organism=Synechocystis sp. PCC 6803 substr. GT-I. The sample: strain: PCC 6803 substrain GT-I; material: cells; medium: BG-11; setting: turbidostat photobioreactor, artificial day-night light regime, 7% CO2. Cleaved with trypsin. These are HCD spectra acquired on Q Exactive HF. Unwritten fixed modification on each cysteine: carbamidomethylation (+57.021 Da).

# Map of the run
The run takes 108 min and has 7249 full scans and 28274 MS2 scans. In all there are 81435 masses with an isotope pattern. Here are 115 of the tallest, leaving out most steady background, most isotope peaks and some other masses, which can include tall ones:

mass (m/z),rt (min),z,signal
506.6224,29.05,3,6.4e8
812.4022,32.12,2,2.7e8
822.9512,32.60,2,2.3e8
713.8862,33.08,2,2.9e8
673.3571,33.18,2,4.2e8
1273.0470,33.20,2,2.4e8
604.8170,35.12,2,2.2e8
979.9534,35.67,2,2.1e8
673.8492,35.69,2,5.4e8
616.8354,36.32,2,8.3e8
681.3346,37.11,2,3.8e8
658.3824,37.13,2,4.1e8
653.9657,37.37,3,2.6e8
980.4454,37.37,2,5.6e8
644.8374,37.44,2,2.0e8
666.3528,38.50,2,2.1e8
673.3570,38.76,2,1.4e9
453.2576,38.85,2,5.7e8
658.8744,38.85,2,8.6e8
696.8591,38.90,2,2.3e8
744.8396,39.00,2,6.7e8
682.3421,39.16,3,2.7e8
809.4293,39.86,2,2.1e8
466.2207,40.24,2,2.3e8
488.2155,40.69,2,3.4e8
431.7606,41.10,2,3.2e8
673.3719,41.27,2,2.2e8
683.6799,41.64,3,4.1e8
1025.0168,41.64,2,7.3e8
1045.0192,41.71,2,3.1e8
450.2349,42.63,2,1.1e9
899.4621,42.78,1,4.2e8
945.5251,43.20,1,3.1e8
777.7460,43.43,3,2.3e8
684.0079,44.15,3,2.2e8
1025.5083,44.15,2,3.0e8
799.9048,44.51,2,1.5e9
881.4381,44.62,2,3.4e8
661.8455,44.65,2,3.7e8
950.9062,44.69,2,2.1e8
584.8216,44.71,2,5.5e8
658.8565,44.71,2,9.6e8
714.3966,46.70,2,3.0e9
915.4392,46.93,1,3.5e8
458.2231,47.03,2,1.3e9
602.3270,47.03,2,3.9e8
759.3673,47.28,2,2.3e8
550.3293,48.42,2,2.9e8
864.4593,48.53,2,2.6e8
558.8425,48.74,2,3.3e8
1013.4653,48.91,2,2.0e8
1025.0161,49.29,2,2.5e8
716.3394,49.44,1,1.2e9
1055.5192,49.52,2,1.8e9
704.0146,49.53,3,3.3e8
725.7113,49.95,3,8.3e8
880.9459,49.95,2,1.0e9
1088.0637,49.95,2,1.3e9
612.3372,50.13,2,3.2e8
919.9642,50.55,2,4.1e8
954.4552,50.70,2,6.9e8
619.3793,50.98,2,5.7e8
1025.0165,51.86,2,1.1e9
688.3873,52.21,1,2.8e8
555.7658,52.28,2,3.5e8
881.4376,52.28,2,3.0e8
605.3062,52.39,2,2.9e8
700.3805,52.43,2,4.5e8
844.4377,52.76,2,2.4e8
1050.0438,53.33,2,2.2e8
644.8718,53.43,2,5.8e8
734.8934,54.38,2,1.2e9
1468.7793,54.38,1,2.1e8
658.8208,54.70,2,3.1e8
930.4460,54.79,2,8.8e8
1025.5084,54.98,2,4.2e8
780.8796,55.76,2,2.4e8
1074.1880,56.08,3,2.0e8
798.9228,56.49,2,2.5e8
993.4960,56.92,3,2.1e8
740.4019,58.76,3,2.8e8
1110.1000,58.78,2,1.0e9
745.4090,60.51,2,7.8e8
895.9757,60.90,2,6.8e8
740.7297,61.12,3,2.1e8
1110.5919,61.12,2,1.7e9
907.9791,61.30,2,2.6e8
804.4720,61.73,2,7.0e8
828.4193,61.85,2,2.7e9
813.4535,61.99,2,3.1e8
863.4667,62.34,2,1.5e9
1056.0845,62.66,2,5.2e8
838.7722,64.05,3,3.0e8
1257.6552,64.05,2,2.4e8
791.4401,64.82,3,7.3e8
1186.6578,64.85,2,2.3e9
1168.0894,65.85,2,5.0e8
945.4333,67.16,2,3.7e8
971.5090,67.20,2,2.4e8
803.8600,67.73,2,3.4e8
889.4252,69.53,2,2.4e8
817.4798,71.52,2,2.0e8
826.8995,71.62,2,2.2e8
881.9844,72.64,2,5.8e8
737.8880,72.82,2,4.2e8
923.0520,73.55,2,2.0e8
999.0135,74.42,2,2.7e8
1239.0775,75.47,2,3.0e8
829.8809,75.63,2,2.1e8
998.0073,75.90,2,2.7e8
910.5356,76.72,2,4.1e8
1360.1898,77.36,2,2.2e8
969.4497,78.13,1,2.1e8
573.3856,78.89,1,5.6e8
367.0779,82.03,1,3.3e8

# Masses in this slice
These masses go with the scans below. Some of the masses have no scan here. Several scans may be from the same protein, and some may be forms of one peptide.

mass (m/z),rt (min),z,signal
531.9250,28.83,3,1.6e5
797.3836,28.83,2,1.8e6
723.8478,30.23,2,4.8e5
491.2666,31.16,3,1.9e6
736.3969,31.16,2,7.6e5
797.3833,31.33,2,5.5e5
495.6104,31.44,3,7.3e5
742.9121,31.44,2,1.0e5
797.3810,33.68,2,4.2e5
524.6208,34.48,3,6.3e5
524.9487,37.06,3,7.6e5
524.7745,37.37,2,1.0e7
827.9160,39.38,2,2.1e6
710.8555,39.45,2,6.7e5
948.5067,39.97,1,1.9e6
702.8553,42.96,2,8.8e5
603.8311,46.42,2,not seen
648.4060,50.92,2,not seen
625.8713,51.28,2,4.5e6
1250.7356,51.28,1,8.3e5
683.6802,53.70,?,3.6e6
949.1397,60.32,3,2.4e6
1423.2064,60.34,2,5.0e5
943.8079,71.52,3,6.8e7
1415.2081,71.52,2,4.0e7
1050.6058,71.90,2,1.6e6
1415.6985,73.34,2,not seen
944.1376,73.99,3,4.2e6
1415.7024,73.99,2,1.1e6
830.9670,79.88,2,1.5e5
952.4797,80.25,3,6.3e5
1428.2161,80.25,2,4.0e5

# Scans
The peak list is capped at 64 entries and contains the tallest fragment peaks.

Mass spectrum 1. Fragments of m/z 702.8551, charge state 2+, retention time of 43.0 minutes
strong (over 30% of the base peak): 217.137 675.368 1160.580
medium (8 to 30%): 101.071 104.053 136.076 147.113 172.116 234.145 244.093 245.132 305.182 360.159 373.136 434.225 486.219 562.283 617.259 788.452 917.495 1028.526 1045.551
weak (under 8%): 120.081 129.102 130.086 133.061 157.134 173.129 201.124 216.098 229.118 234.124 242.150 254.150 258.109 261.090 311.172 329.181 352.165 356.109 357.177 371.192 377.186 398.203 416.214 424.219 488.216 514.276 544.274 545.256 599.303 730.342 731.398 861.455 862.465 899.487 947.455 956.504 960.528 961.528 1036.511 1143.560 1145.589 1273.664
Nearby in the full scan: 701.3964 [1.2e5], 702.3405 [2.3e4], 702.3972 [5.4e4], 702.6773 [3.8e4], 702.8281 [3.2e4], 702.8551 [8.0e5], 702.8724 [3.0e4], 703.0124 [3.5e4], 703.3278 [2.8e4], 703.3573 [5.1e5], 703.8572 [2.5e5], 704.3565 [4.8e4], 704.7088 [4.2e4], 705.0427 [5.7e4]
Ion assignments: 147.11: y1 +K, 234.15: y2 +S, 305.18: y3 +A, 434.23: y4 +E, 562.28: y5 +Q, 675.37: y6 +L, 788.45: y7 +I, 917.50: y8 +E, 1045.55: y9 +Q, 1160.58: y10 +D, 1273.66: y11 +L, 245.13: b2 +ML, 360.16: b3 +D, 488.22: b4 +Q, 617.26: b5 +E, 730.34: b6 +I, 129.10: y1-H2O, 130.09: y1-NH3, 416.21: y4-H2O, 544.27: y5-H2O, 545.26: y5-NH3, 329.18: y6-H2O^2+, 899.49: y8-H2O, 1028.53: y9-NH3, 514.28: y9-H2O^2+, 1143.56: y10-NH3, 217.14: a2, 201.12: internal LD-CO, 216.10: internal DQ-CO, 229.12: internal LD, 242.15: internal LQ, 244.09: internal DQ, 258.11: internal QE, 357.18: internal LDQ, 371.19: internal QEI, 373.14: internal DQE, 486.22: internal LDQE, 101.07: immonium Q, 104.05: immonium M
ID: MLDQEILQEASK
Chance of being right: 0.99
Competing matches: -

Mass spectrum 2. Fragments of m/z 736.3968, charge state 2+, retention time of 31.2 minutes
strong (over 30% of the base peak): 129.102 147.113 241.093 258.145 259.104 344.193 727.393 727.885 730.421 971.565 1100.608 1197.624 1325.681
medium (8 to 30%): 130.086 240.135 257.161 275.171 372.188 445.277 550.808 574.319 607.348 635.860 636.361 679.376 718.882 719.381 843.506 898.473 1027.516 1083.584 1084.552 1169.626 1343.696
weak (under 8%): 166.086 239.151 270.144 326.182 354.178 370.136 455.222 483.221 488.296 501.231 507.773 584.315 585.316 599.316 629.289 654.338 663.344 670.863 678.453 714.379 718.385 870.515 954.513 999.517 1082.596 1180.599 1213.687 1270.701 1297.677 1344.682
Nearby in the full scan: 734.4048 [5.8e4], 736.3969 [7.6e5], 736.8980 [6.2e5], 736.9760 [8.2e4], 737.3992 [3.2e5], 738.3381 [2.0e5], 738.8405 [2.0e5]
Ion assignments: 147.11: y1 +K, 275.17: y2 +Q, 445.28: y4 +GL, 574.32: y5 +E, 730.42: y6 +R, 843.51: y7 +L, 971.57: y8 +Q, 1100.61: y9 +E, 550.81: y9^2+, 1213.69: y10 +I, 607.35: y10^2+, 1270.70: y11 +G, 635.86: y11^2+, 679.38: y12^2+ +S, 259.10: b4, 372.19: b5 +I, 501.23: b6 +E, 629.29: b7 +Q, 898.47: b9 +LR, 1027.52: b10 +E, 1197.62: b12 +GL, 599.32: b12^2+, 1325.68: b13 +Q, 663.34: b13^2+, 129.10: y1-H2O, 130.09: y1-NH3, 257.16: y2-H2O, 258.15: y2-NH3, 1082.60: y9-H2O, 1083.58: y9-NH3, 670.86: y12-NH3^2+, 241.09: b4-H2O, 354.18: b5-H2O, 483.22: b6-H2O, 1180.60: b12-NH3, 654.34: b13-H2O^2+, 344.19: a5, 999.52: a10, 1169.63: a12, 727.39: prec-H2O^2+, 727.89: prec-NH3^2+, 636.36: y11^2+ isotope
ID: GGSGIEQLREGLQK
Chance of being right: 0.99
Competing matches: -

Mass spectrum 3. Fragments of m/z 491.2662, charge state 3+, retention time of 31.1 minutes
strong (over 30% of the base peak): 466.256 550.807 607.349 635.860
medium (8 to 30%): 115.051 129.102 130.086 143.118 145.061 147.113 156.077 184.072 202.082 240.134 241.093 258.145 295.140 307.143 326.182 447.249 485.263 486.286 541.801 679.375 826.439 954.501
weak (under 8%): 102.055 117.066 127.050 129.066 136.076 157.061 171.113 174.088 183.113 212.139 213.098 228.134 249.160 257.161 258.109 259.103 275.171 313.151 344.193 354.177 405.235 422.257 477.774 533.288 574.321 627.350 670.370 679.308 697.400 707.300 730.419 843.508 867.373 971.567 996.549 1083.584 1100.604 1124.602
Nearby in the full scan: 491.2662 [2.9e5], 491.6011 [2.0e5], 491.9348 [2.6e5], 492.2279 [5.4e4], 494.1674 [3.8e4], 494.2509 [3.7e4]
The same neutral mass as scan 2, at another charge and at about the same time. Recurring here: that scan's y6, y7, y8, y9, y9^2+, y10^2+, y11^2+ and y12^2+.
Ion assignments: 147.11: y1 +K, 275.17: y2 +Q, 574.32: y5 +EGL, 730.42: y6 +R, 843.51: y7 +L, 422.26: y7^2+, 971.57: y8 +Q, 486.29: y8^2+, 1100.60: y9 +E, 550.81: y9^2+, 607.35: y10^2+ +I, 635.86: y11^2+ +G, 679.38: y12^2+ +S, 115.05: b2 +GG, 202.08: b3 +S, 259.10: b4 +G, 129.10: y1-H2O, 130.09: y1-NH3, 257.16: y2-H2O, 258.15: y2-NH3, 477.77: y8-NH3^2+, 1083.58: y9-NH3, 541.80: y9-H2O^2+, 627.35: y11-NH3^2+, 670.37: y12-H2O^2+, 184.07: b3-H2O, 241.09: b4-H2O, 354.18: b5-H2O, 174.09: a3, 485.26: prec-H2O^3+, 117.07: internal GS-CO, 127.05: internal GS-H2O, 143.12: internal GI-CO, 145.06: internal GS, 171.11: internal GI, 258.11: internal EQ, 102.06: immonium E
ID: GGSGIEQLREGLQK
Chance of being right: 0.99
Competing matches: -

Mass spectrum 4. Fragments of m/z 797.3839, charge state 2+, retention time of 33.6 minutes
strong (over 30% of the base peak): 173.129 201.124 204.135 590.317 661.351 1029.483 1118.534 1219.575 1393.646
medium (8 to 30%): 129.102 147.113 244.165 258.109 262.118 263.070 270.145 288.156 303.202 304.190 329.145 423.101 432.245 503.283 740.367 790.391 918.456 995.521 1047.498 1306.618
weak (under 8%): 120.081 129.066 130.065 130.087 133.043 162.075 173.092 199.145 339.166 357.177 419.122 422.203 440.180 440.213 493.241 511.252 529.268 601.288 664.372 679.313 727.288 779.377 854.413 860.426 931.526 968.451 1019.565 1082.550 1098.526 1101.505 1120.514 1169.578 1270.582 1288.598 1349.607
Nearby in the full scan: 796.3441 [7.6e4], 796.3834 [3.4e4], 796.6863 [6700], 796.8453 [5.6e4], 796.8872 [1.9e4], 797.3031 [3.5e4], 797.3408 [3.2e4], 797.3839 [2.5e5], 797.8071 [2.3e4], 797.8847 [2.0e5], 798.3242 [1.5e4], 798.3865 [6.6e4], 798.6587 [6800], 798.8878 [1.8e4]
Ion assignments: 147.11: y1 +K, 204.14: y2 +G, 303.20: y3 +V, 432.25: y4 +E, 503.28: y5 +A, 590.32: y6 +S, 661.35: y7 +A, 790.39: y8 +E, 918.46: y9 +Q, 1047.50: y10 +T[+27.9949], 1118.53: y11 +A, 1219.58: y12 +T, 1306.62: y13 +S, 1393.65: y14 +S, 201.12: b2 +SL, 288.16: b3 +S, 129.10: y1-H2O, 130.09: y1-NH3, 1029.48: y10-H2O, 1101.51: y11-NH3, 601.29: y12-H2O^2+, 1288.60: y13-H2O, 270.15: b3-H2O, 357.18: b4-H2O, 529.27: b6-H2O, 173.13: a2, 173.09: internal TA, 258.11: internal T[+27.9949]Q, 329.15: internal AT[+27.9949]Q
ID: SLSSTAT[+27.9949]QEASAEVGK
Chance of being right: 0.90
Competing matches: -

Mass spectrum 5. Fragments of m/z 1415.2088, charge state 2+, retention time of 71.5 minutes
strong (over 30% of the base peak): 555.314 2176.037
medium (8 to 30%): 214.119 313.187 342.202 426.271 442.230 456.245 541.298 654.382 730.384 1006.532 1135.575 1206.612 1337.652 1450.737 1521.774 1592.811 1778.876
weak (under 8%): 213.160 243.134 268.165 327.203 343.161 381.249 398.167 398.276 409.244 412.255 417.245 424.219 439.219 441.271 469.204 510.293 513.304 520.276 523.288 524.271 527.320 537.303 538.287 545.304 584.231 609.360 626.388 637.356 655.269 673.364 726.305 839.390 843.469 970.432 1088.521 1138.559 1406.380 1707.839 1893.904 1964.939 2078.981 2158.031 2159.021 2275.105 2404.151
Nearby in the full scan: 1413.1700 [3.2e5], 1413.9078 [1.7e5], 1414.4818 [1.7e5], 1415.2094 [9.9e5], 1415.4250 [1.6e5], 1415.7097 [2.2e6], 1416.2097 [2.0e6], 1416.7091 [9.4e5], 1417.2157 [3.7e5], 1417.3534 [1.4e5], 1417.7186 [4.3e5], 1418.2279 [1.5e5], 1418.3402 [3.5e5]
Ion assignments: 417.25: y3 +LER, 545.30: y4 +Q, 673.36: y5 +Q, 730.38: y6 +G, 843.47: y7 +I, 1006.53: y8 +Y, 1135.58: y9 +E, 1206.61: y10 +A, 1337.65: y11 +M, 1450.74: y12 +L, 1521.77: y13 +A, 1592.81: y14 +A, 1707.84: y15 +D, 1778.88: y16 +A, 1893.90: y17 +D, 1964.94: y18 +A, 2078.98: y19 +N, 2176.04: y20 +P, 1088.52: y20^2+, 2275.11: y21 +V, 2404.15: y22 +E, 214.12: b2 +VN, 313.19: b3 +V, 426.27: b4 +I, 555.31: b5 +E, 654.38: b6 +V, 2158.03: y20-H2O, 2159.02: y20-NH3, 409.24: b4-NH3, 537.30: b5-H2O, 538.29: b5-NH3, 637.36: b6-NH3, 398.28: a4, 527.32: a5, 626.39: a6, 213.16: internal VI, 243.13: internal IE, 327.20: internal NVI, 342.20: internal VIE, 398.17: internal PNAD, 441.27: internal VIEV, 456.25: internal NVIE, 469.20: internal PNADA, 584.23: internal PNADAD
ID: VNVIEVPNADADAALMAEYIGQQLER
Chance of being right: 0.99
Competing matches: -

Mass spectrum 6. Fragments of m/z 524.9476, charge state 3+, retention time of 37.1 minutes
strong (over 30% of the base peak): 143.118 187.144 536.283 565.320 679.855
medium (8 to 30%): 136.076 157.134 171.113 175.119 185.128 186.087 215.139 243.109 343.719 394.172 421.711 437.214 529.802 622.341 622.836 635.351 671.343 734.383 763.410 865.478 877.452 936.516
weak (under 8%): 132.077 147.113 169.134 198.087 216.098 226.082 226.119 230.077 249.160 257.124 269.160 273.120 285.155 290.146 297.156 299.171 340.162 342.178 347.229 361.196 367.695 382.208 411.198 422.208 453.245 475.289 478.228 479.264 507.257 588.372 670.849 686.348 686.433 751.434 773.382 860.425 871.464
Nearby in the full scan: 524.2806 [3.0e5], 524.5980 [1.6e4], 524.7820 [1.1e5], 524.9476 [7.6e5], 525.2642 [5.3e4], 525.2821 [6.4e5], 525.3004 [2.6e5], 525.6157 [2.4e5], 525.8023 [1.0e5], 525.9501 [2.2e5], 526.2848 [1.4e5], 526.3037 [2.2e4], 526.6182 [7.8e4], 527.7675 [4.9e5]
Ion assignments: 175.12: y1 +R, 686.43: y5, 343.72: y5^2+, 529.80: y9^2+, 565.32: y10^2+ +A, 622.84: y11^2+ +N[+0.9840], 679.86: y12^2+ +N, 215.14: b2 +TL, 871.46: y7-NH3, 670.85: y12-H2O^2+, 671.34: y12-NH3^2+, 187.14: a2, 143.12: internal GI-CO, 171.11: internal GI, 230.08: internal NN[+0.9840]
ID: TLNN[+0.9840]AGISDIRIER
Chance of being right: 0.60
Competing matches: TLN[+0.9840]NAGISDIRIER (confidence 0.40)

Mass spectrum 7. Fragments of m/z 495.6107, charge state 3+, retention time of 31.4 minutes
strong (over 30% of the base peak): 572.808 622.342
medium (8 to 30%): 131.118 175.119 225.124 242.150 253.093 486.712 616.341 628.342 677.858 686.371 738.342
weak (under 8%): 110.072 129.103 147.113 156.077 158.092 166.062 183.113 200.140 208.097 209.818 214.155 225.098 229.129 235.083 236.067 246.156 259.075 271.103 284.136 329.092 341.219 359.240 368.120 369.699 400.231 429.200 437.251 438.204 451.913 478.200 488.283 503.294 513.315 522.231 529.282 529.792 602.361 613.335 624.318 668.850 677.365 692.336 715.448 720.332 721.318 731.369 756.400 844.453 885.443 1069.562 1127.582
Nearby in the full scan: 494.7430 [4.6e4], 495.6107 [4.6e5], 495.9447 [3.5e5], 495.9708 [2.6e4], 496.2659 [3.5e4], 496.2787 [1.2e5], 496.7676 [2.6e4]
Ion assignments: 175.12: y1 +R, 246.16: y2 +A, 359.24: y3 +I, 488.28: y4 +E, 616.34: y6 +GA, 731.37: y7 +N[+0.9840], 844.45: y8 +L, 572.81: y11^2+ +SGR, 622.34: y12^2+ +V, 686.37: y13^2+ +Q, 242.15: b2 +IQ, 341.22: b3 +V, 158.09: y1-NH3, 229.13: y2-NH3, 1127.58: y11-NH3, 613.34: y12-H2O^2+, 677.37: y13-H2O^2+, 677.86: y13-NH3^2+, 225.12: b2-NH3, 214.16: a2, 400.23: internal VSGR
ID: IQVSGRLN[+0.9840]GAEIAR
Chance of being right: 0.99
Competing matches: -

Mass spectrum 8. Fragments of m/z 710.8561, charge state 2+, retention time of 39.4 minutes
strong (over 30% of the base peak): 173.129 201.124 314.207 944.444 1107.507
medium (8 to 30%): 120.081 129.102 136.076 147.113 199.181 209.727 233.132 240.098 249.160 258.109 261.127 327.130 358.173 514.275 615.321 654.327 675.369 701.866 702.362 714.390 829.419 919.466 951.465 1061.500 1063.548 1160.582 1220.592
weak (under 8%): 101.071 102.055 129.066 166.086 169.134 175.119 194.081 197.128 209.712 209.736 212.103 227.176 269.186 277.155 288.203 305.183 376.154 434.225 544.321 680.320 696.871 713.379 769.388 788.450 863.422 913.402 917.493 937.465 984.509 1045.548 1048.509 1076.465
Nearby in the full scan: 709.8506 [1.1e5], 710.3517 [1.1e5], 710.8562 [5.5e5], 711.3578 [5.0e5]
Compared with scan 1, this peptide measures about 16.00 Da heavier. Shared peaks include that scan's y1, y3, y4, y6, y7, y8, y9 and y10. Moved by the same mass: scan 1's b2 to 261.13, b3 to 376.15.
Ion assignments: 147.11: y1 +K, 305.18: y3 +AS, 434.23: y4 +E, 675.37: y6 +LQ, 788.45: y7 +I, 917.49: y8 +E, 1045.55: y9 +Q, 1160.58: y10 +D, 261.13: b2 +M[+15.9949]L, 376.15: b3 +D, 129.10: y1-H2O, 514.28: y9-H2O^2+, 197.13: b2-CH4SO, 233.13: a2, 101.07: immonium Q, 102.06: immonium E
ID: M[+15.9949]LDQEILQEASK
Chance of being right: 0.90
Competing matches: -

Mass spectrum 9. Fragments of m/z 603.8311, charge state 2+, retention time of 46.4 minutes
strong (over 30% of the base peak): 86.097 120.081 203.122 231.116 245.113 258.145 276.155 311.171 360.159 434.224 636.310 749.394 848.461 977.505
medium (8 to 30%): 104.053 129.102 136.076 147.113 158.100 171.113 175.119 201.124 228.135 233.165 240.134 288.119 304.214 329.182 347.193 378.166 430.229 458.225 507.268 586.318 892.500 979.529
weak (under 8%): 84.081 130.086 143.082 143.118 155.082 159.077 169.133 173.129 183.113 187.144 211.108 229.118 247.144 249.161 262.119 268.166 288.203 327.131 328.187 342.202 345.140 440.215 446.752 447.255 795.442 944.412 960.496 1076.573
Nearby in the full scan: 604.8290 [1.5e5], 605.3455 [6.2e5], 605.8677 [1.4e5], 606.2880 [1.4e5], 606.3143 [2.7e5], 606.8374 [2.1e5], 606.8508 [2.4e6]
Ion assignments: 147.11: y1 +K, 795.44: y7, 892.50: y8 +P, 446.75: y8^2+, 979.53: y9 +S, 228.14: b2 +LN, 129.10: y1-H2O, 130.09: y1-NH3, 211.11: b2-NH3, 84.08: immonium K-NH3, 86.10: immonium L/I, 104.05: immonium M, 136.08: immonium Y, 447.26: y8^2+ isotope
ID: LNSPMLGAYLK
Chance of being right: 0.90
Competing matches: -
Looks chimeric with: MVEVIEAFNR, 2+, precursor 604.31. Ions: 175.12: y1, 231.12: b2, 360.16: b3, 507.27: y4, 636.31: y5, 749.39: y6, 848.46: y7, 977.51: y8, 1076.57: y9

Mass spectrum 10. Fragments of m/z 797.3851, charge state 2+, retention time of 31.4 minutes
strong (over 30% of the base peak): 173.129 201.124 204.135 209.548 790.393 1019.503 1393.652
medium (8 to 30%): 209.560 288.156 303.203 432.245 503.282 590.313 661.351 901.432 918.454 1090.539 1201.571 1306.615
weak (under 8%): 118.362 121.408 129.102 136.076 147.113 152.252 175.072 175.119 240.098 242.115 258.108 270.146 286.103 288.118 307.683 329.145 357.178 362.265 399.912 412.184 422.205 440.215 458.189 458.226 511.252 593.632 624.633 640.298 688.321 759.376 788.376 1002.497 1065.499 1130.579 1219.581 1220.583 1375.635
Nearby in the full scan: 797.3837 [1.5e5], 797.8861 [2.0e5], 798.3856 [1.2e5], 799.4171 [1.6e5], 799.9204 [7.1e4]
Same precursor as scan 4, but 2 min earlier. A modification may sit on another residue here, which would move the fragments between the two sites. The peaks in common include that scan's y5, y6, y7, y8, y9, y12, y13 and y14.
Ion assignments: 147.11: y1 +K, 204.14: y2 +G, 303.20: y3 +V, 432.25: y4 +E, 503.28: y5 +A, 590.31: y6 +S, 661.35: y7 +A, 790.39: y8 +E, 918.45: y9 +Q, 1019.50: y10 +T, 1090.54: y11 +A, 1219.58: y12 +T[+27.9949], 1306.62: y13 +S, 1393.65: y14 +S, 201.12: b2 +SL, 288.16: b3 +S, 129.10: y1-H2O, 901.43: y9-NH3, 1201.57: y12-H2O, 1375.64: y14-H2O, 688.32: y14-H2O^2+, 270.15: b3-H2O, 357.18: b4-H2O, 173.13: a2, 788.38: prec-H2O^2+, 175.07: internal SS, 240.10: internal QE-H2O, 258.11: internal QE, 288.12: internal ST[+27.9949]A, 329.15: internal QEA, 1220.58: y12 isotope
ID: SLSST[+27.9949]ATQEASAEVGK
Chance of being right: 0.90
Competing matches: -

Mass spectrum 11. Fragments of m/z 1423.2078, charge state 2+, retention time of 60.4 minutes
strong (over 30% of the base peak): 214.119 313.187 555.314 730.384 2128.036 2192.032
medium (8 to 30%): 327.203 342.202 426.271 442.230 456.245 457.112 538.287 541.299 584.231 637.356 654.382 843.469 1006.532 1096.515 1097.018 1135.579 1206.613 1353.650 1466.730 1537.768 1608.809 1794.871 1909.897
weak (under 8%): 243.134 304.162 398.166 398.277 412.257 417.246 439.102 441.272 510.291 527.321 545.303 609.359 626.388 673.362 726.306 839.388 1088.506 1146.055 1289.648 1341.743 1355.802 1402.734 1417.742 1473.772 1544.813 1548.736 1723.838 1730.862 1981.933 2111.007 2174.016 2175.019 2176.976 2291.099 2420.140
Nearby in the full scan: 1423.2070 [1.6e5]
Against scan 5, this peptide measures about 16.00 Da heavier. Recurring here: that scan's y3, y4, y5, y6, y7, y8, y9 and y10. Moved by the same mass: that scan's y11 to 1353.65, y12 to 1466.73, y13 to 1537.77, y14 to 1608.81, y15 to 1723.84.
Ion assignments: 304.16: y2 +ER, 417.25: y3 +L, 545.30: y4 +Q, 673.36: y5 +Q, 730.38: y6 +G, 843.47: y7 +I, 1006.53: y8 +Y, 1135.58: y9 +E, 1206.61: y10 +A, 1353.65: y11 +M[+15.9949], 1466.73: y12 +L, 1537.77: y13 +A, 1608.81: y14 +A, 1723.84: y15 +D, 1794.87: y16 +A, 1909.90: y17 +D, 2192.03: y20 +PNA, 1096.52: y20^2+, 2291.10: y21 +V, 1146.06: y21^2+, 2420.14: y22 +E, 214.12: b2 +VN, 313.19: b3 +V, 426.27: b4 +I, 555.31: b5 +E, 654.38: b6 +V, 1289.65: y11-CH4SO, 1402.73: y12-CH4SO, 1473.77: y13-CH4SO, 1544.81: y14-CH4SO, 1730.86: y16-CH4SO, 2128.04: y20-CH4SO, 2174.02: y20-H2O, 2175.02: y20-NH3, 538.29: b5-NH3, 637.36: b6-NH3, 398.28: a4, 527.32: a5, 626.39: a6, 243.13: internal IE, 327.20: internal NVI, 342.20: internal VIE, 398.17: internal PNAD, 441.27: internal VIEV, 456.25: internal NVIE, 584.23: internal PNADAD, 1097.02: y20^2+ isotope
ID: VNVIEVPNADADAALM[+15.9949]AEYIGQQLER
Chance of being right: 0.99
Competing matches: -

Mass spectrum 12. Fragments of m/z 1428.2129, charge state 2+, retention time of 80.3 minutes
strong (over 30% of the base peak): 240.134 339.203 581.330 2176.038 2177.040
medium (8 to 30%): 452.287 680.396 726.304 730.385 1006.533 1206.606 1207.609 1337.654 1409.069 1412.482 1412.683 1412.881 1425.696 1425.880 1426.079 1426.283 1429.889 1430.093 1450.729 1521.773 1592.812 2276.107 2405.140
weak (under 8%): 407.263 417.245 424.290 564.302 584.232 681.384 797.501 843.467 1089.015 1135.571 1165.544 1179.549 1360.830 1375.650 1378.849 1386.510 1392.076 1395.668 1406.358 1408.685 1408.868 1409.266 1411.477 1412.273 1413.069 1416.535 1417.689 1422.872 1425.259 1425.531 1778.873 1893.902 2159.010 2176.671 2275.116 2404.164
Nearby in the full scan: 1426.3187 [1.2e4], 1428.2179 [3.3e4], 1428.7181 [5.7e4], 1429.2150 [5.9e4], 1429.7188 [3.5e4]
Compared with scan 5, this peptide measures about 26.01 Da heavier. Shared peaks include that scan's y12, y13, y14, y16, y17, y20, y21 and y22. Shifted by that mass: that scan's b2 to 240.13, b3 to 339.20, b4 to 452.29, b5 to 581.33, b6 to 680.40.
Ion assignments: 417.25: y3 +LER, 730.39: y6 +GQQ, 843.47: y7 +I, 1006.53: y8 +Y, 1135.57: y9 +E, 1206.61: y10 +A, 1337.65: y11 +M, 1450.73: y12 +L, 1521.77: y13 +A, 1592.81: y14 +A, 1778.87: y16 +AD, 1893.90: y17 +D, 2176.04: y20 +PNA, 2275.12: y21 +V, 2404.16: y22 +E, 240.13: b2 +[+26.0157]-VN, 339.20: b3 +V, 452.29: b4 +I, 581.33: b5 +E, 680.40: b6 +V, 2159.01: y20-NH3, 564.30: b5-NH3, 424.29: a4, 584.23: internal PNADAD, 1207.61: y10 isotope, 2177.04: y20 isotope, 2276.11: y21 isotope
ID: [+26.0157]-VNVIEVPNADADAALMAEYIGQQLER
Chance of being right: 0.90
Competing matches: -

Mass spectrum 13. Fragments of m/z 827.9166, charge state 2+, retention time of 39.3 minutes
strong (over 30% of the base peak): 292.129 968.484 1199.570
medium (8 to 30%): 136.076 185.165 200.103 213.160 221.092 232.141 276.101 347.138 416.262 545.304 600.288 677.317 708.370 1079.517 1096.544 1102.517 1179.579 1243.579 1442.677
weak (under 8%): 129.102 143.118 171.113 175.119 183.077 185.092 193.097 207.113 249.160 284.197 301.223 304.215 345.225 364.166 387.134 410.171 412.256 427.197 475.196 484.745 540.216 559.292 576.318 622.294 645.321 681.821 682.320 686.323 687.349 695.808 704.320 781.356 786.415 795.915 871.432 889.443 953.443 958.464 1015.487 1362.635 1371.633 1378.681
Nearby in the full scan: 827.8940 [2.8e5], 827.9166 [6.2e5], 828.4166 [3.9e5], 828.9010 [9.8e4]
Ion assignments: 175.12: y1 +R, 232.14: y2 +G, 345.23: y3 +L, 416.26: y4 +A, 545.30: y5 +E, 708.37: y6 +Y, 871.43: y7 +Y, 968.48: y8 +P, 484.75: y8^2+, 1096.54: y9 +Q, 1243.58: y10 +M[+15.9949], 622.29: y10^2+, 1371.63: y11 +Q, 686.32: y11^2+, 1442.68: y12 +A, 213.16: b2 +LV, 284.20: b3 +A, 412.26: b4 +Q, 559.29: b5 +M[+15.9949], 687.35: b6 +Q, 1079.52: y9-NH3, 1179.58: y10-CH4SO, 677.32: y11-H2O^2+, 1378.68: y12-CH4SO, 185.17: a2, 795.92: prec-CH4SO^2+, 143.12: internal VA-CO, 171.11: internal VA, 200.10: internal AQ, 276.10: internal QM[+15.9949], 347.14: internal AQM[+15.9949], 475.20: internal AQM[+15.9949]Q, 136.08: immonium Y
ID: LVAQM[+15.9949]QPYYEALGR
Chance of being right: 0.99
Competing matches: -
Looks chimeric with: GYAYPSGGDVYYSVR, 2+, precursor 827.38. Ions: 221.09: b2, 292.13: b3, 786.42: y6, 958.46: y8, 1015.49: y9, 1102.52: y10, 1199.57: y11, 1362.64: y12

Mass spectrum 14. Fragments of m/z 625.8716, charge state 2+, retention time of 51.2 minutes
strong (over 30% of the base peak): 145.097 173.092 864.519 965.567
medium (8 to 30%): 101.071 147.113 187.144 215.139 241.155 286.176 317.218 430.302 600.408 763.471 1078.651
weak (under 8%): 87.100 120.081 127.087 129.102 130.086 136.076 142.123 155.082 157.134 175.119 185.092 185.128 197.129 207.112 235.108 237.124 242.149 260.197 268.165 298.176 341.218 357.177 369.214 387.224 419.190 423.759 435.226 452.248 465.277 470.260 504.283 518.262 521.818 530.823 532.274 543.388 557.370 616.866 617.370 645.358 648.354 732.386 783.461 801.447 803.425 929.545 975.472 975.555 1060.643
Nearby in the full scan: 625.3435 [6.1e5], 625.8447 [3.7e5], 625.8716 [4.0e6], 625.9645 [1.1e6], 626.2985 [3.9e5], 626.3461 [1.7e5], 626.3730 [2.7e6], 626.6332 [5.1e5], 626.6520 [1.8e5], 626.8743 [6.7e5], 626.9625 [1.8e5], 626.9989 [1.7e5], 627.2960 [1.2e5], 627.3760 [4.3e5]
Ion assignments: 147.11: y1 +K, 260.20: y2 +I, 317.22: y3 +G, 430.30: y4 +L, 543.39: y5 +I, 600.41: y6 +G, 763.47: y7 +Y, 864.52: y8 +T, 965.57: y9 +T, 1078.65: y10 +L, 173.09: b2 +TA, 286.18: b3 +L, 387.22: b4 +T, 129.10: y1-H2O, 130.09: y1-NH3, 423.76: y8-H2O^2+, 1060.64: y10-H2O, 530.82: y10-H2O^2+, 155.08: b2-H2O, 268.17: b3-H2O, 369.21: b4-H2O, 470.26: b5-H2O, 803.43: b8-H2O, 145.10: a2, 616.87: prec-H2O^2+, 157.13: internal AL-CO, 185.13: internal AL, 187.14: internal LT-CO, 197.13: internal LT-H2O, 215.14: internal LT, 341.22: internal GILG, 435.23: internal TYGI, 136.08: immonium Y, 617.37: prec-H2O^2+ isotope
ID: TALTTYGILGIK
Chance of being right: 0.99
Competing matches: -

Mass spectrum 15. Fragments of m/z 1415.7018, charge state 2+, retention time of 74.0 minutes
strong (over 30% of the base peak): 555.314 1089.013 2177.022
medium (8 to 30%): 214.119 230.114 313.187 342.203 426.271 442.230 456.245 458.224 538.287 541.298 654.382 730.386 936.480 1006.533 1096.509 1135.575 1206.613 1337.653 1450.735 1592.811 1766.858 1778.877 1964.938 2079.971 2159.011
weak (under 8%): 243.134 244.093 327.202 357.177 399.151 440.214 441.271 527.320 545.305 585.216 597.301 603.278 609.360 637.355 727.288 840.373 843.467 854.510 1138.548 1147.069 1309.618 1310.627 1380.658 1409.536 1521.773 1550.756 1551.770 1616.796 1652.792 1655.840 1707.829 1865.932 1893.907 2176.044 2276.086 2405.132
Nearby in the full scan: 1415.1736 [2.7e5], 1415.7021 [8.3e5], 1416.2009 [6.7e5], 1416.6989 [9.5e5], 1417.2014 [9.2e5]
Against scan 5, the neutral mass is about 0.99 Da heavier. Shared peaks include that scan's y11, y12, y13, y14, y15, y16, y17 and y18. Moved by the same mass, divided by the ion's charge: scan 5's y19 to 2079.97, y20 to 2177.02, y20^2+ to 1089.01, y21 to 2276.09, y22 to 2405.13.
Ion assignments: 545.31: y4, 730.39: y6 +GQ, 843.47: y7 +I, 1006.53: y8 +Y, 1135.58: y9 +E, 1206.61: y10 +A, 1337.65: y11 +M, 1450.74: y12 +L, 1521.77: y13 +A, 1592.81: y14 +A, 1707.83: y15 +D, 1778.88: y16 +A, 1893.91: y17 +D, 1964.94: y18 +A, 2079.97: y19 +N[+0.9840], 2177.02: y20 +P, 1089.01: y20^2+, 2276.09: y21 +V, 1138.55: y21^2+, 2405.13: y22 +E, 214.12: b2 +VN, 313.19: b3 +V, 426.27: b4 +I, 555.31: b5 +E, 654.38: b6 +V, 1309.62: b13, 1380.66: b14 +A, 2159.01: y20-H2O, 538.29: b5-NH3, 637.36: b6-NH3, 527.32: a5, 243.13: internal IE, 327.20: internal NVI, 342.20: internal VIE, 399.15: internal PN[+0.9840]AD, 441.27: internal VIEV, 456.25: internal NVIE, 585.22: internal PN[+0.9840]ADAD, 1310.63: b13 isotope
ID: VNVIEVPN[+0.9840]ADADAALMAEYIGQQLER
Chance of being right: 0.99
Competing matches: -

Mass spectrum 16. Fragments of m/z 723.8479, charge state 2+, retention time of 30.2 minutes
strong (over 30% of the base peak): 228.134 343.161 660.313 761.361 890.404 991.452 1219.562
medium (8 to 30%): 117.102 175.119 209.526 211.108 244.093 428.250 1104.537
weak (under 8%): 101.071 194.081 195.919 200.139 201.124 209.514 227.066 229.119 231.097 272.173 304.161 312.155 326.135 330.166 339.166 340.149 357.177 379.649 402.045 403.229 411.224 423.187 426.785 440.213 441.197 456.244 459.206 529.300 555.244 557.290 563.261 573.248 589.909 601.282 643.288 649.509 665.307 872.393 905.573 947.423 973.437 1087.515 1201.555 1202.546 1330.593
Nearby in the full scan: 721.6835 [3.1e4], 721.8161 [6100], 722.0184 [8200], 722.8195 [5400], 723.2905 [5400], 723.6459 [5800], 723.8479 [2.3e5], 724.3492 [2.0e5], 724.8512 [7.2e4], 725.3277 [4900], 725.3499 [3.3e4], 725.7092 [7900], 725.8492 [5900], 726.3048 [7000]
Ion assignments: 175.12: y1 +R, 304.16: y2 +E, 403.23: y3 +V, 563.26: y4 +C, 660.31: y5 +P, 761.36: y6 +T, 890.40: y7 +E, 991.45: y8 +T, 1104.54: y9 +I, 1219.56: y10 +D, 228.13: b2 +VQ, 343.16: b3 +D, 456.24: b4 +I, 557.29: b5 +T, 643.29: y5-NH3, 872.39: y7-H2O, 973.44: y8-H2O, 1087.52: y9-NH3, 1201.56: y10-H2O, 1202.55: y10-NH3, 601.28: y10-H2O^2+, 1330.59: y11-NH3, 665.31: y11-H2O^2+, 211.11: b2-NH3, 326.14: b3-NH3, 200.14: a2, 428.25: a4, 529.30: a5, 201.12: internal DI-CO, 229.12: internal DI, 231.10: internal TE, 244.09: internal QD, 312.16: internal DIT-H2O, 330.17: internal DIT, 357.18: internal QDI, 459.21: internal DITE, 101.07: immonium Q
ID: VQDITETPCVER
Chance of being right: 0.99
Competing matches: -

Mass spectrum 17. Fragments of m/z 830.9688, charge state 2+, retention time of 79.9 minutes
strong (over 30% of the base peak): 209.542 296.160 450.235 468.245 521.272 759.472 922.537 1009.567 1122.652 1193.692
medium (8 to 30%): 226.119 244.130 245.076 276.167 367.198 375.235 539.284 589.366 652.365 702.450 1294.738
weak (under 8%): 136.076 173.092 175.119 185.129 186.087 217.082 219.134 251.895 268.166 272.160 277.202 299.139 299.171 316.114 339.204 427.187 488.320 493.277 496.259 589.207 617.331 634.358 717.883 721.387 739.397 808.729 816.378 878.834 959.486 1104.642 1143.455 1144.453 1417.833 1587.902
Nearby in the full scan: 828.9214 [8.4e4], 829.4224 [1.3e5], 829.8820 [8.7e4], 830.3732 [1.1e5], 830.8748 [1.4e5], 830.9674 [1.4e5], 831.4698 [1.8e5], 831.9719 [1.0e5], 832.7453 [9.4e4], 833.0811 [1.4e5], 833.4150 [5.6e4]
Ion assignments: 175.12: y1 +R, 276.17: y2 +T, 375.24: y3 +V, 488.32: y4 +L, 589.37: y5 +T, 702.45: y6 +L, 759.47: y7 +G, 922.54: y8 +Y, 1009.57: y9 +S, 1122.65: y10 +L, 1193.69: y11 +A, 1294.74: y12 +T, 296.16: b3 +[-17.0265]-QIA, 367.20: b4 +A, 468.25: b5 +T, 539.28: b6 +A, 652.37: b7 +L, 739.40: b8 +S, 959.49: b10 +YG, 1104.64: y10-H2O, 450.24: b5-H2O, 521.27: b6-H2O, 634.36: b7-H2O, 721.39: b8-H2O, 268.17: a3, 339.20: a4, 173.09: internal AT, 185.13: internal IA, 226.12: internal AAT-H2O, 244.13: internal AAT, 272.16: internal ALS, 136.08: immonium Y
ID: [-17.0265]-QIAATALSYGLTLVTR
Chance of being right: 0.99
Competing matches: -

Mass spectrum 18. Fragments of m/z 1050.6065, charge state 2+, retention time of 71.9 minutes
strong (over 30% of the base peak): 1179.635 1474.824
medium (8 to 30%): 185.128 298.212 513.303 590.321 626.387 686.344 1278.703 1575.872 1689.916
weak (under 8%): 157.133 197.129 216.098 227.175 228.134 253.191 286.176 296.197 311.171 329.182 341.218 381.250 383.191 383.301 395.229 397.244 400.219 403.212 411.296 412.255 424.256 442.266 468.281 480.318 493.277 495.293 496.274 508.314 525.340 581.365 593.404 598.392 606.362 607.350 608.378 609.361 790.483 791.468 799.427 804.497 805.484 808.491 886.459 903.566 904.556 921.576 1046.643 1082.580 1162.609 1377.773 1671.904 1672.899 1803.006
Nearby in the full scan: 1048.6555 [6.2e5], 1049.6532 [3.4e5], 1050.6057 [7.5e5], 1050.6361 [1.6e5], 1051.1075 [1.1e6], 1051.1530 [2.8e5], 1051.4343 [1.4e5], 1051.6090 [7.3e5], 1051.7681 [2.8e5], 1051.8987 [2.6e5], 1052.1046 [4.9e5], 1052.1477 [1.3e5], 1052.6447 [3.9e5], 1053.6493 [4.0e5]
Ion assignments: 403.21: y3 +PMR, 686.34: y5 +PW, 799.43: y6 +L, 886.46: y7 +S, 1082.58: y9 +PV, 1179.64: y10 +P, 590.32: y10^2+, 1278.70: y11 +V, 1377.77: y12 +V, 1474.82: y13 +P, 1575.87: y14 +T, 1689.92: y15 +N, 1803.01: y16 +L, 185.13: b2 +LA, 298.21: b3 +I, 411.30: b4 +L, 525.34: b5 +N, 626.39: b6 +T, 921.58: b9 +PVV, 1162.61: y10-NH3, 1671.90: y15-H2O, 1672.90: y15-NH3, 508.31: b5-NH3, 608.38: b6-H2O, 609.36: b6-NH3, 804.50: b8-H2O, 805.48: b8-NH3, 903.57: b9-H2O, 904.56: b9-NH3, 157.13: a2, 383.30: a4, 598.39: a6, 197.13: internal PV, 216.10: internal NT, 227.18: internal IL, 228.13: internal LN, 296.20: internal PVV, 311.17: internal LNT-H2O, 329.18: internal LNT, 341.22: internal ILN, 397.24: internal TPVV, 412.26: internal AILN, 442.27: internal ILNT
ID: LAILNTPVVPPVSLPWPMR
Chance of being right: 0.99
Competing matches: -

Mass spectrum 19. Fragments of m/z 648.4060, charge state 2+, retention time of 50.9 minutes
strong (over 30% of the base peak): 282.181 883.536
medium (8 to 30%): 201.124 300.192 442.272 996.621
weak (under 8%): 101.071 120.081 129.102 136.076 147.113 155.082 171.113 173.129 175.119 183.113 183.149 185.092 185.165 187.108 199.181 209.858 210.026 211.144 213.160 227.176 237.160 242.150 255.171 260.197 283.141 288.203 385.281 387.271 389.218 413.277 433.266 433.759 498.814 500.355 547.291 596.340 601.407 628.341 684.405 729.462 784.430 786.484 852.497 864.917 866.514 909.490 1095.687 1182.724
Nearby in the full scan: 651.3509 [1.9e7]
Ion assignments: 175.12: y1 +R, 288.20: y2 +L, 387.27: y3 +V, 500.36: y4 +L, 601.41: y5 +T, 729.46: y6 +Q, 786.48: y7 +G, 883.54: y8 +P, 442.27: y8^2+, 996.62: y9 +L, 498.81: y9^2+, 1095.69: y10 +V, 1182.72: y11 +S, 201.12: b2 +IS, 300.19: b3 +V, 413.28: b4 +L, 866.51: y8-NH3, 433.27: y8-H2O^2+, 433.76: y8-NH3^2+, 183.11: b2-H2O, 282.18: b3-H2O, 173.13: a2, 385.28: a4, 155.08: internal PG, 183.15: internal LP-CO, 185.17: internal VL-CO, 187.11: internal SV, 211.14: internal LP, 213.16: internal VL, 283.14: internal PGQ, 596.34: internal PGQTLV, 101.07: immonium Q
ID: ISVLPGQTLVLR
Chance of being right: 0.99
Competing matches: -

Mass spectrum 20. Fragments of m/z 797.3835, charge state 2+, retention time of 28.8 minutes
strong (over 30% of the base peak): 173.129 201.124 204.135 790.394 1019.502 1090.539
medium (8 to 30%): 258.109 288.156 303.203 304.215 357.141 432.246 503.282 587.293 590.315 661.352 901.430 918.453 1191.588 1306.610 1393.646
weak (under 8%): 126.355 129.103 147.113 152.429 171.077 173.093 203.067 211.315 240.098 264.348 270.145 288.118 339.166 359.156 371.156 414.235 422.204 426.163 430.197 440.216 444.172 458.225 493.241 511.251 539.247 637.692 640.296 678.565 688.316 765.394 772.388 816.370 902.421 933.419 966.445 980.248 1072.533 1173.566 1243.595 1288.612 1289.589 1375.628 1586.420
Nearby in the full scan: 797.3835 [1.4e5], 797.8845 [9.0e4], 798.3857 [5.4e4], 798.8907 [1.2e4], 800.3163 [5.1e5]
Same precursor as scan 4, but 5 min earlier. A modification may sit on another residue here, which would move the fragments between the two sites. Shared peaks include scan 4's y4, y5, y6, y7, y8, y9, y13 and y14.
Ion assignments: 147.11: y1 +K, 204.14: y2 +G, 303.20: y3 +V, 432.25: y4 +E, 503.28: y5 +A, 590.32: y6 +S, 661.35: y7 +A, 790.39: y8 +E, 918.45: y9 +Q, 1019.50: y10 +T, 1090.54: y11 +A, 1191.59: y12 +T, 1306.61: y13 +S[+27.9949], 1393.65: y14 +S, 201.12: b2 +SL, 288.16: b3 +S, 933.42: b9, 129.10: y1-H2O, 414.24: y4-H2O, 772.39: y8-H2O, 901.43: y9-NH3, 1072.53: y11-H2O, 1173.57: y12-H2O, 587.29: y12-H2O^2+, 1288.61: y13-H2O, 1289.59: y13-NH3, 1375.63: y14-H2O, 688.32: y14-H2O^2+, 270.15: b3-H2O, 173.13: a2, 173.09: internal TA, 203.07: internal SS[+27.9949], 240.10: internal QE-H2O, 258.11: internal QE, 288.12: internal S[+27.9949]TA, 359.16: internal TQE, 430.20: internal ATQE
ID: SLSS[+27.9949]TATQEASAEVGK
Chance of being right: 0.90
Competing matches: -

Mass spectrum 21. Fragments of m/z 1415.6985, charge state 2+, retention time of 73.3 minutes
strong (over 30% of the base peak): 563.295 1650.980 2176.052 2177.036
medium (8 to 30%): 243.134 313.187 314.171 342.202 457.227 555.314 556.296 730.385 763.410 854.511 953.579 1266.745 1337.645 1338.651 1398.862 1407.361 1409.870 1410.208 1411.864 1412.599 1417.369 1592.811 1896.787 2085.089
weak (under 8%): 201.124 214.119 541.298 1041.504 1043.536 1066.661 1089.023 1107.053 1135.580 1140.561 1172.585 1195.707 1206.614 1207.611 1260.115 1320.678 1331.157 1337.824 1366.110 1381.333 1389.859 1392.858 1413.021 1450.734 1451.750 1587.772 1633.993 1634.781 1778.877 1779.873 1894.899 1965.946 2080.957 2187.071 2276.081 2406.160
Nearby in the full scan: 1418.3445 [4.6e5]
Ion assignments: 730.39: y6, 1135.58: y9 +EYI, 1206.61: y10 +A, 1337.65: y11 +M, 1450.73: y12 +L, 1592.81: y14 +AA, 1778.88: y16 +AD, 2177.04: y20, 1089.02: y20^2+, 2276.08: y21 +V, 214.12: b2 +VN, 313.19: b3 +V, 555.31: b5 +IE, 342.20: internal VIE, 1207.61: y10 isotope, 1338.65: y11 isotope, 1451.75: y12 isotope, 1779.87: y16 isotope
ID: VNVIEVPN[+0.9840]ADADAALMAEYIGQQLER
Chance of being right: 0.40
Competing matches: -

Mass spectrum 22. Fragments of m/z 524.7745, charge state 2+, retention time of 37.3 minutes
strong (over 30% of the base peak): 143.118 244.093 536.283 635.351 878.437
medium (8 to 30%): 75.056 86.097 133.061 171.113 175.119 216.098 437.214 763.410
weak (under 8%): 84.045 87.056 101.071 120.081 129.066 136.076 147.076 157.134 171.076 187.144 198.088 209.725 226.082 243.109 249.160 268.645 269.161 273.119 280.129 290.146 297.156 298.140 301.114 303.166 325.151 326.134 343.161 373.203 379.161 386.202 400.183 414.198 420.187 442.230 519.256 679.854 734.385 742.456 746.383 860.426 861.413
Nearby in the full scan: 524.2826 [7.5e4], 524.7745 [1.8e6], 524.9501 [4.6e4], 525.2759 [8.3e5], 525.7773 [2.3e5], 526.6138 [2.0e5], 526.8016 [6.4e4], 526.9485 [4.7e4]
Ion assignments: 175.12: y1 +R, 290.15: y2 +D, 437.21: y3 +F, 536.28: y4 +V, 268.65: y4^2+, 635.35: y5 +V, 763.41: y6 +Q, 878.44: y7 +N[+0.9840], 171.11: b2 +GI, 414.20: b4 +N[+0.9840]Q, 273.12: y2-NH3, 420.19: y3-NH3, 519.26: y4-NH3, 746.38: y6-NH3, 373.20: y6-H2O^2+, 860.43: y7-H2O, 861.41: y7-NH3, 143.12: a2, 386.20: a4, 216.10: internal N[+0.9840]Q-CO, 244.09: internal N[+0.9840]Q, 343.16: internal N[+0.9840]QV, 442.23: internal N[+0.9840]QVV, 84.05: immonium Q-NH3, 86.10: immonium L/I, 101.07: immonium Q, 120.08: immonium F
ID: GIN[+0.9840]QVVFDR
Chance of being right: 0.99
Competing matches: -

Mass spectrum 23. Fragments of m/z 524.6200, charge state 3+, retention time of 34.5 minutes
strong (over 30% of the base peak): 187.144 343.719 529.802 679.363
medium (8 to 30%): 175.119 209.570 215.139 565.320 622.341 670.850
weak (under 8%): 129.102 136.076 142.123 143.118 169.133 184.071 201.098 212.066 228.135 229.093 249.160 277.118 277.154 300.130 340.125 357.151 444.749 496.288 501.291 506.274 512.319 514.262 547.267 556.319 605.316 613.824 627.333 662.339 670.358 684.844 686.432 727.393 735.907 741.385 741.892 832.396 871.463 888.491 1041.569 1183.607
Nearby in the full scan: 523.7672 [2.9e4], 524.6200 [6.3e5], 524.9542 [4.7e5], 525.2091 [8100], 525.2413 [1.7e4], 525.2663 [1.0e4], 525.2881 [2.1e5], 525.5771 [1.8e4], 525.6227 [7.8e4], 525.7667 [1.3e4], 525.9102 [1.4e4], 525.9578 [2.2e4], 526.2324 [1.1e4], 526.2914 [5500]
Ion assignments: 175.12: y1 +R, 686.43: y5, 343.72: y5^2+, 888.49: y7 +SD, 444.75: y7^2+, 501.29: y8^2+ +I, 529.80: y9^2+ +G, 565.32: y10^2+ +A, 622.34: y11^2+ +N, 679.36: y12^2+ +N, 735.91: y13^2+ +L, 215.14: b2 +TL, 514.26: b5 +NNA, 556.32: y4-NH3, 871.46: y7-NH3, 1041.57: y9-NH3, 613.82: y11-NH3^2+, 670.36: y12-H2O^2+, 670.85: y12-NH3^2+, 727.39: y13-NH3^2+, 187.14: a2, 201.10: internal NN-CO, 228.14: internal LN, 229.09: internal NN, 300.13: internal NNA, 357.15: internal NNAG, 512.32: internal IRIE
ID: TLNNAGISDIRIER
Chance of being right: 0.99
Competing matches: -

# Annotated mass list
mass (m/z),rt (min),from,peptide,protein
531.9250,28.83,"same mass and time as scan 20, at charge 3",SLSS[+27.9949]TATQEASAEVGK,rplR
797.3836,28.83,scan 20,SLSS[+27.9949]TATQEASAEVGK,rplR
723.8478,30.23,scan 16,VQDITETPCVER,ilvH
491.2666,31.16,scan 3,GGSGIEQLREGLQK,rpsC
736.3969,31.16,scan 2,GGSGIEQLREGLQK,rpsC
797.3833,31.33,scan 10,SLSST[+27.9949]ATQEASAEVGK,rplR
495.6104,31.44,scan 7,IQVSGRLN[+0.9840]GAEIAR,rpsC
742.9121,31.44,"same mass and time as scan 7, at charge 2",IQVSGRLN[+0.9840]GAEIAR,rpsC
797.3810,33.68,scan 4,SLSSTAT[+27.9949]QEASAEVGK,rplR
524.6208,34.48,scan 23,TLNNAGISDIRIER,rpsC
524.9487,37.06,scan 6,TLNN[+0.9840]AGISDIRIER (site uncertain),rpsC
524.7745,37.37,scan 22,GIN[+0.9840]QVVFDR,rplR
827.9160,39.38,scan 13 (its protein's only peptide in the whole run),LVAQM[+15.9949]QPYYEALGR,Slr1535 protein (P73420) (rests on one peptide)
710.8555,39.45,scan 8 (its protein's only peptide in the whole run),M[+15.9949]LDQEILQEASK,Sll1396 protein (P72619) (rests on one peptide)
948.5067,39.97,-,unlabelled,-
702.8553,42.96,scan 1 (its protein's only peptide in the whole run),MLDQEILQEASK,Sll1396 protein (P72619) (rests on one peptide)
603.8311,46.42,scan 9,LNSPMLGAYLK,rsmE
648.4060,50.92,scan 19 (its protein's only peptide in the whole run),ISVLPGQTLVLR,Sll1186 protein (P72847) (rests on one peptide)
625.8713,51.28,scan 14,TALTTYGILGIK,rpsC
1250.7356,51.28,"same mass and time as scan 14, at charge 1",TALTTYGILGIK,rpsC
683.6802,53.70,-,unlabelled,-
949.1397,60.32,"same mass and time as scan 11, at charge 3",VNVIEVPNADADAALM[+15.9949]AEYIGQQLER,rpsC
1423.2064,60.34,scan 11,VNVIEVPNADADAALM[+15.9949]AEYIGQQLER,rpsC
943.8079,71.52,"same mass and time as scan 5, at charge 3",VNVIEVPNADADAALMAEYIGQQLER,rpsC
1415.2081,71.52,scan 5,VNVIEVPNADADAALMAEYIGQQLER,rpsC
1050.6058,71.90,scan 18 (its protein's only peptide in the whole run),LAILNTPVVPPVSLPWPMR,Slr2053 protein (P73096) (rests on one peptide)
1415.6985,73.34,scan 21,VNVIEVPN[+0.9840]ADADAALMAEYIGQQLER (only a guess),"rpsC, if the peptide is right"
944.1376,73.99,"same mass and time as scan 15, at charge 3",VNVIEVPN[+0.9840]ADADAALMAEYIGQQLER,rpsC
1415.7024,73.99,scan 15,VNVIEVPN[+0.9840]ADADAALMAEYIGQQLER,rpsC
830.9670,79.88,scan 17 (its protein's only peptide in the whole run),[-17.0265]-QIAATALSYGLTLVTR,vapC (rests on one peptide)
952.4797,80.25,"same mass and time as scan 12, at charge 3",[+26.0157]-VNVIEVPNADADAALMAEYIGQQLER,rpsC
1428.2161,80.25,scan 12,[+26.0157]-VNVIEVPNADADAALMAEYIGQQLER,rpsC

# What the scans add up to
- Scans 2, 3, 5, 6, 7, 11, 12, 14, 15 and 23: 5 peptides of Small ribosomal subunit protein uS3 (rpsC, P73314). These scans cover residues 46-59, 80-93, 103-128, 153-166 and 190-201 of its 240 residues. Scan 21 may belong here too.
- Scans 4, 10, 20 and 22: 2 peptides of Large ribosomal subunit protein uL18 (rplR, P73305). These scans cover residues 64-79 and 89-97 of its 120 residues.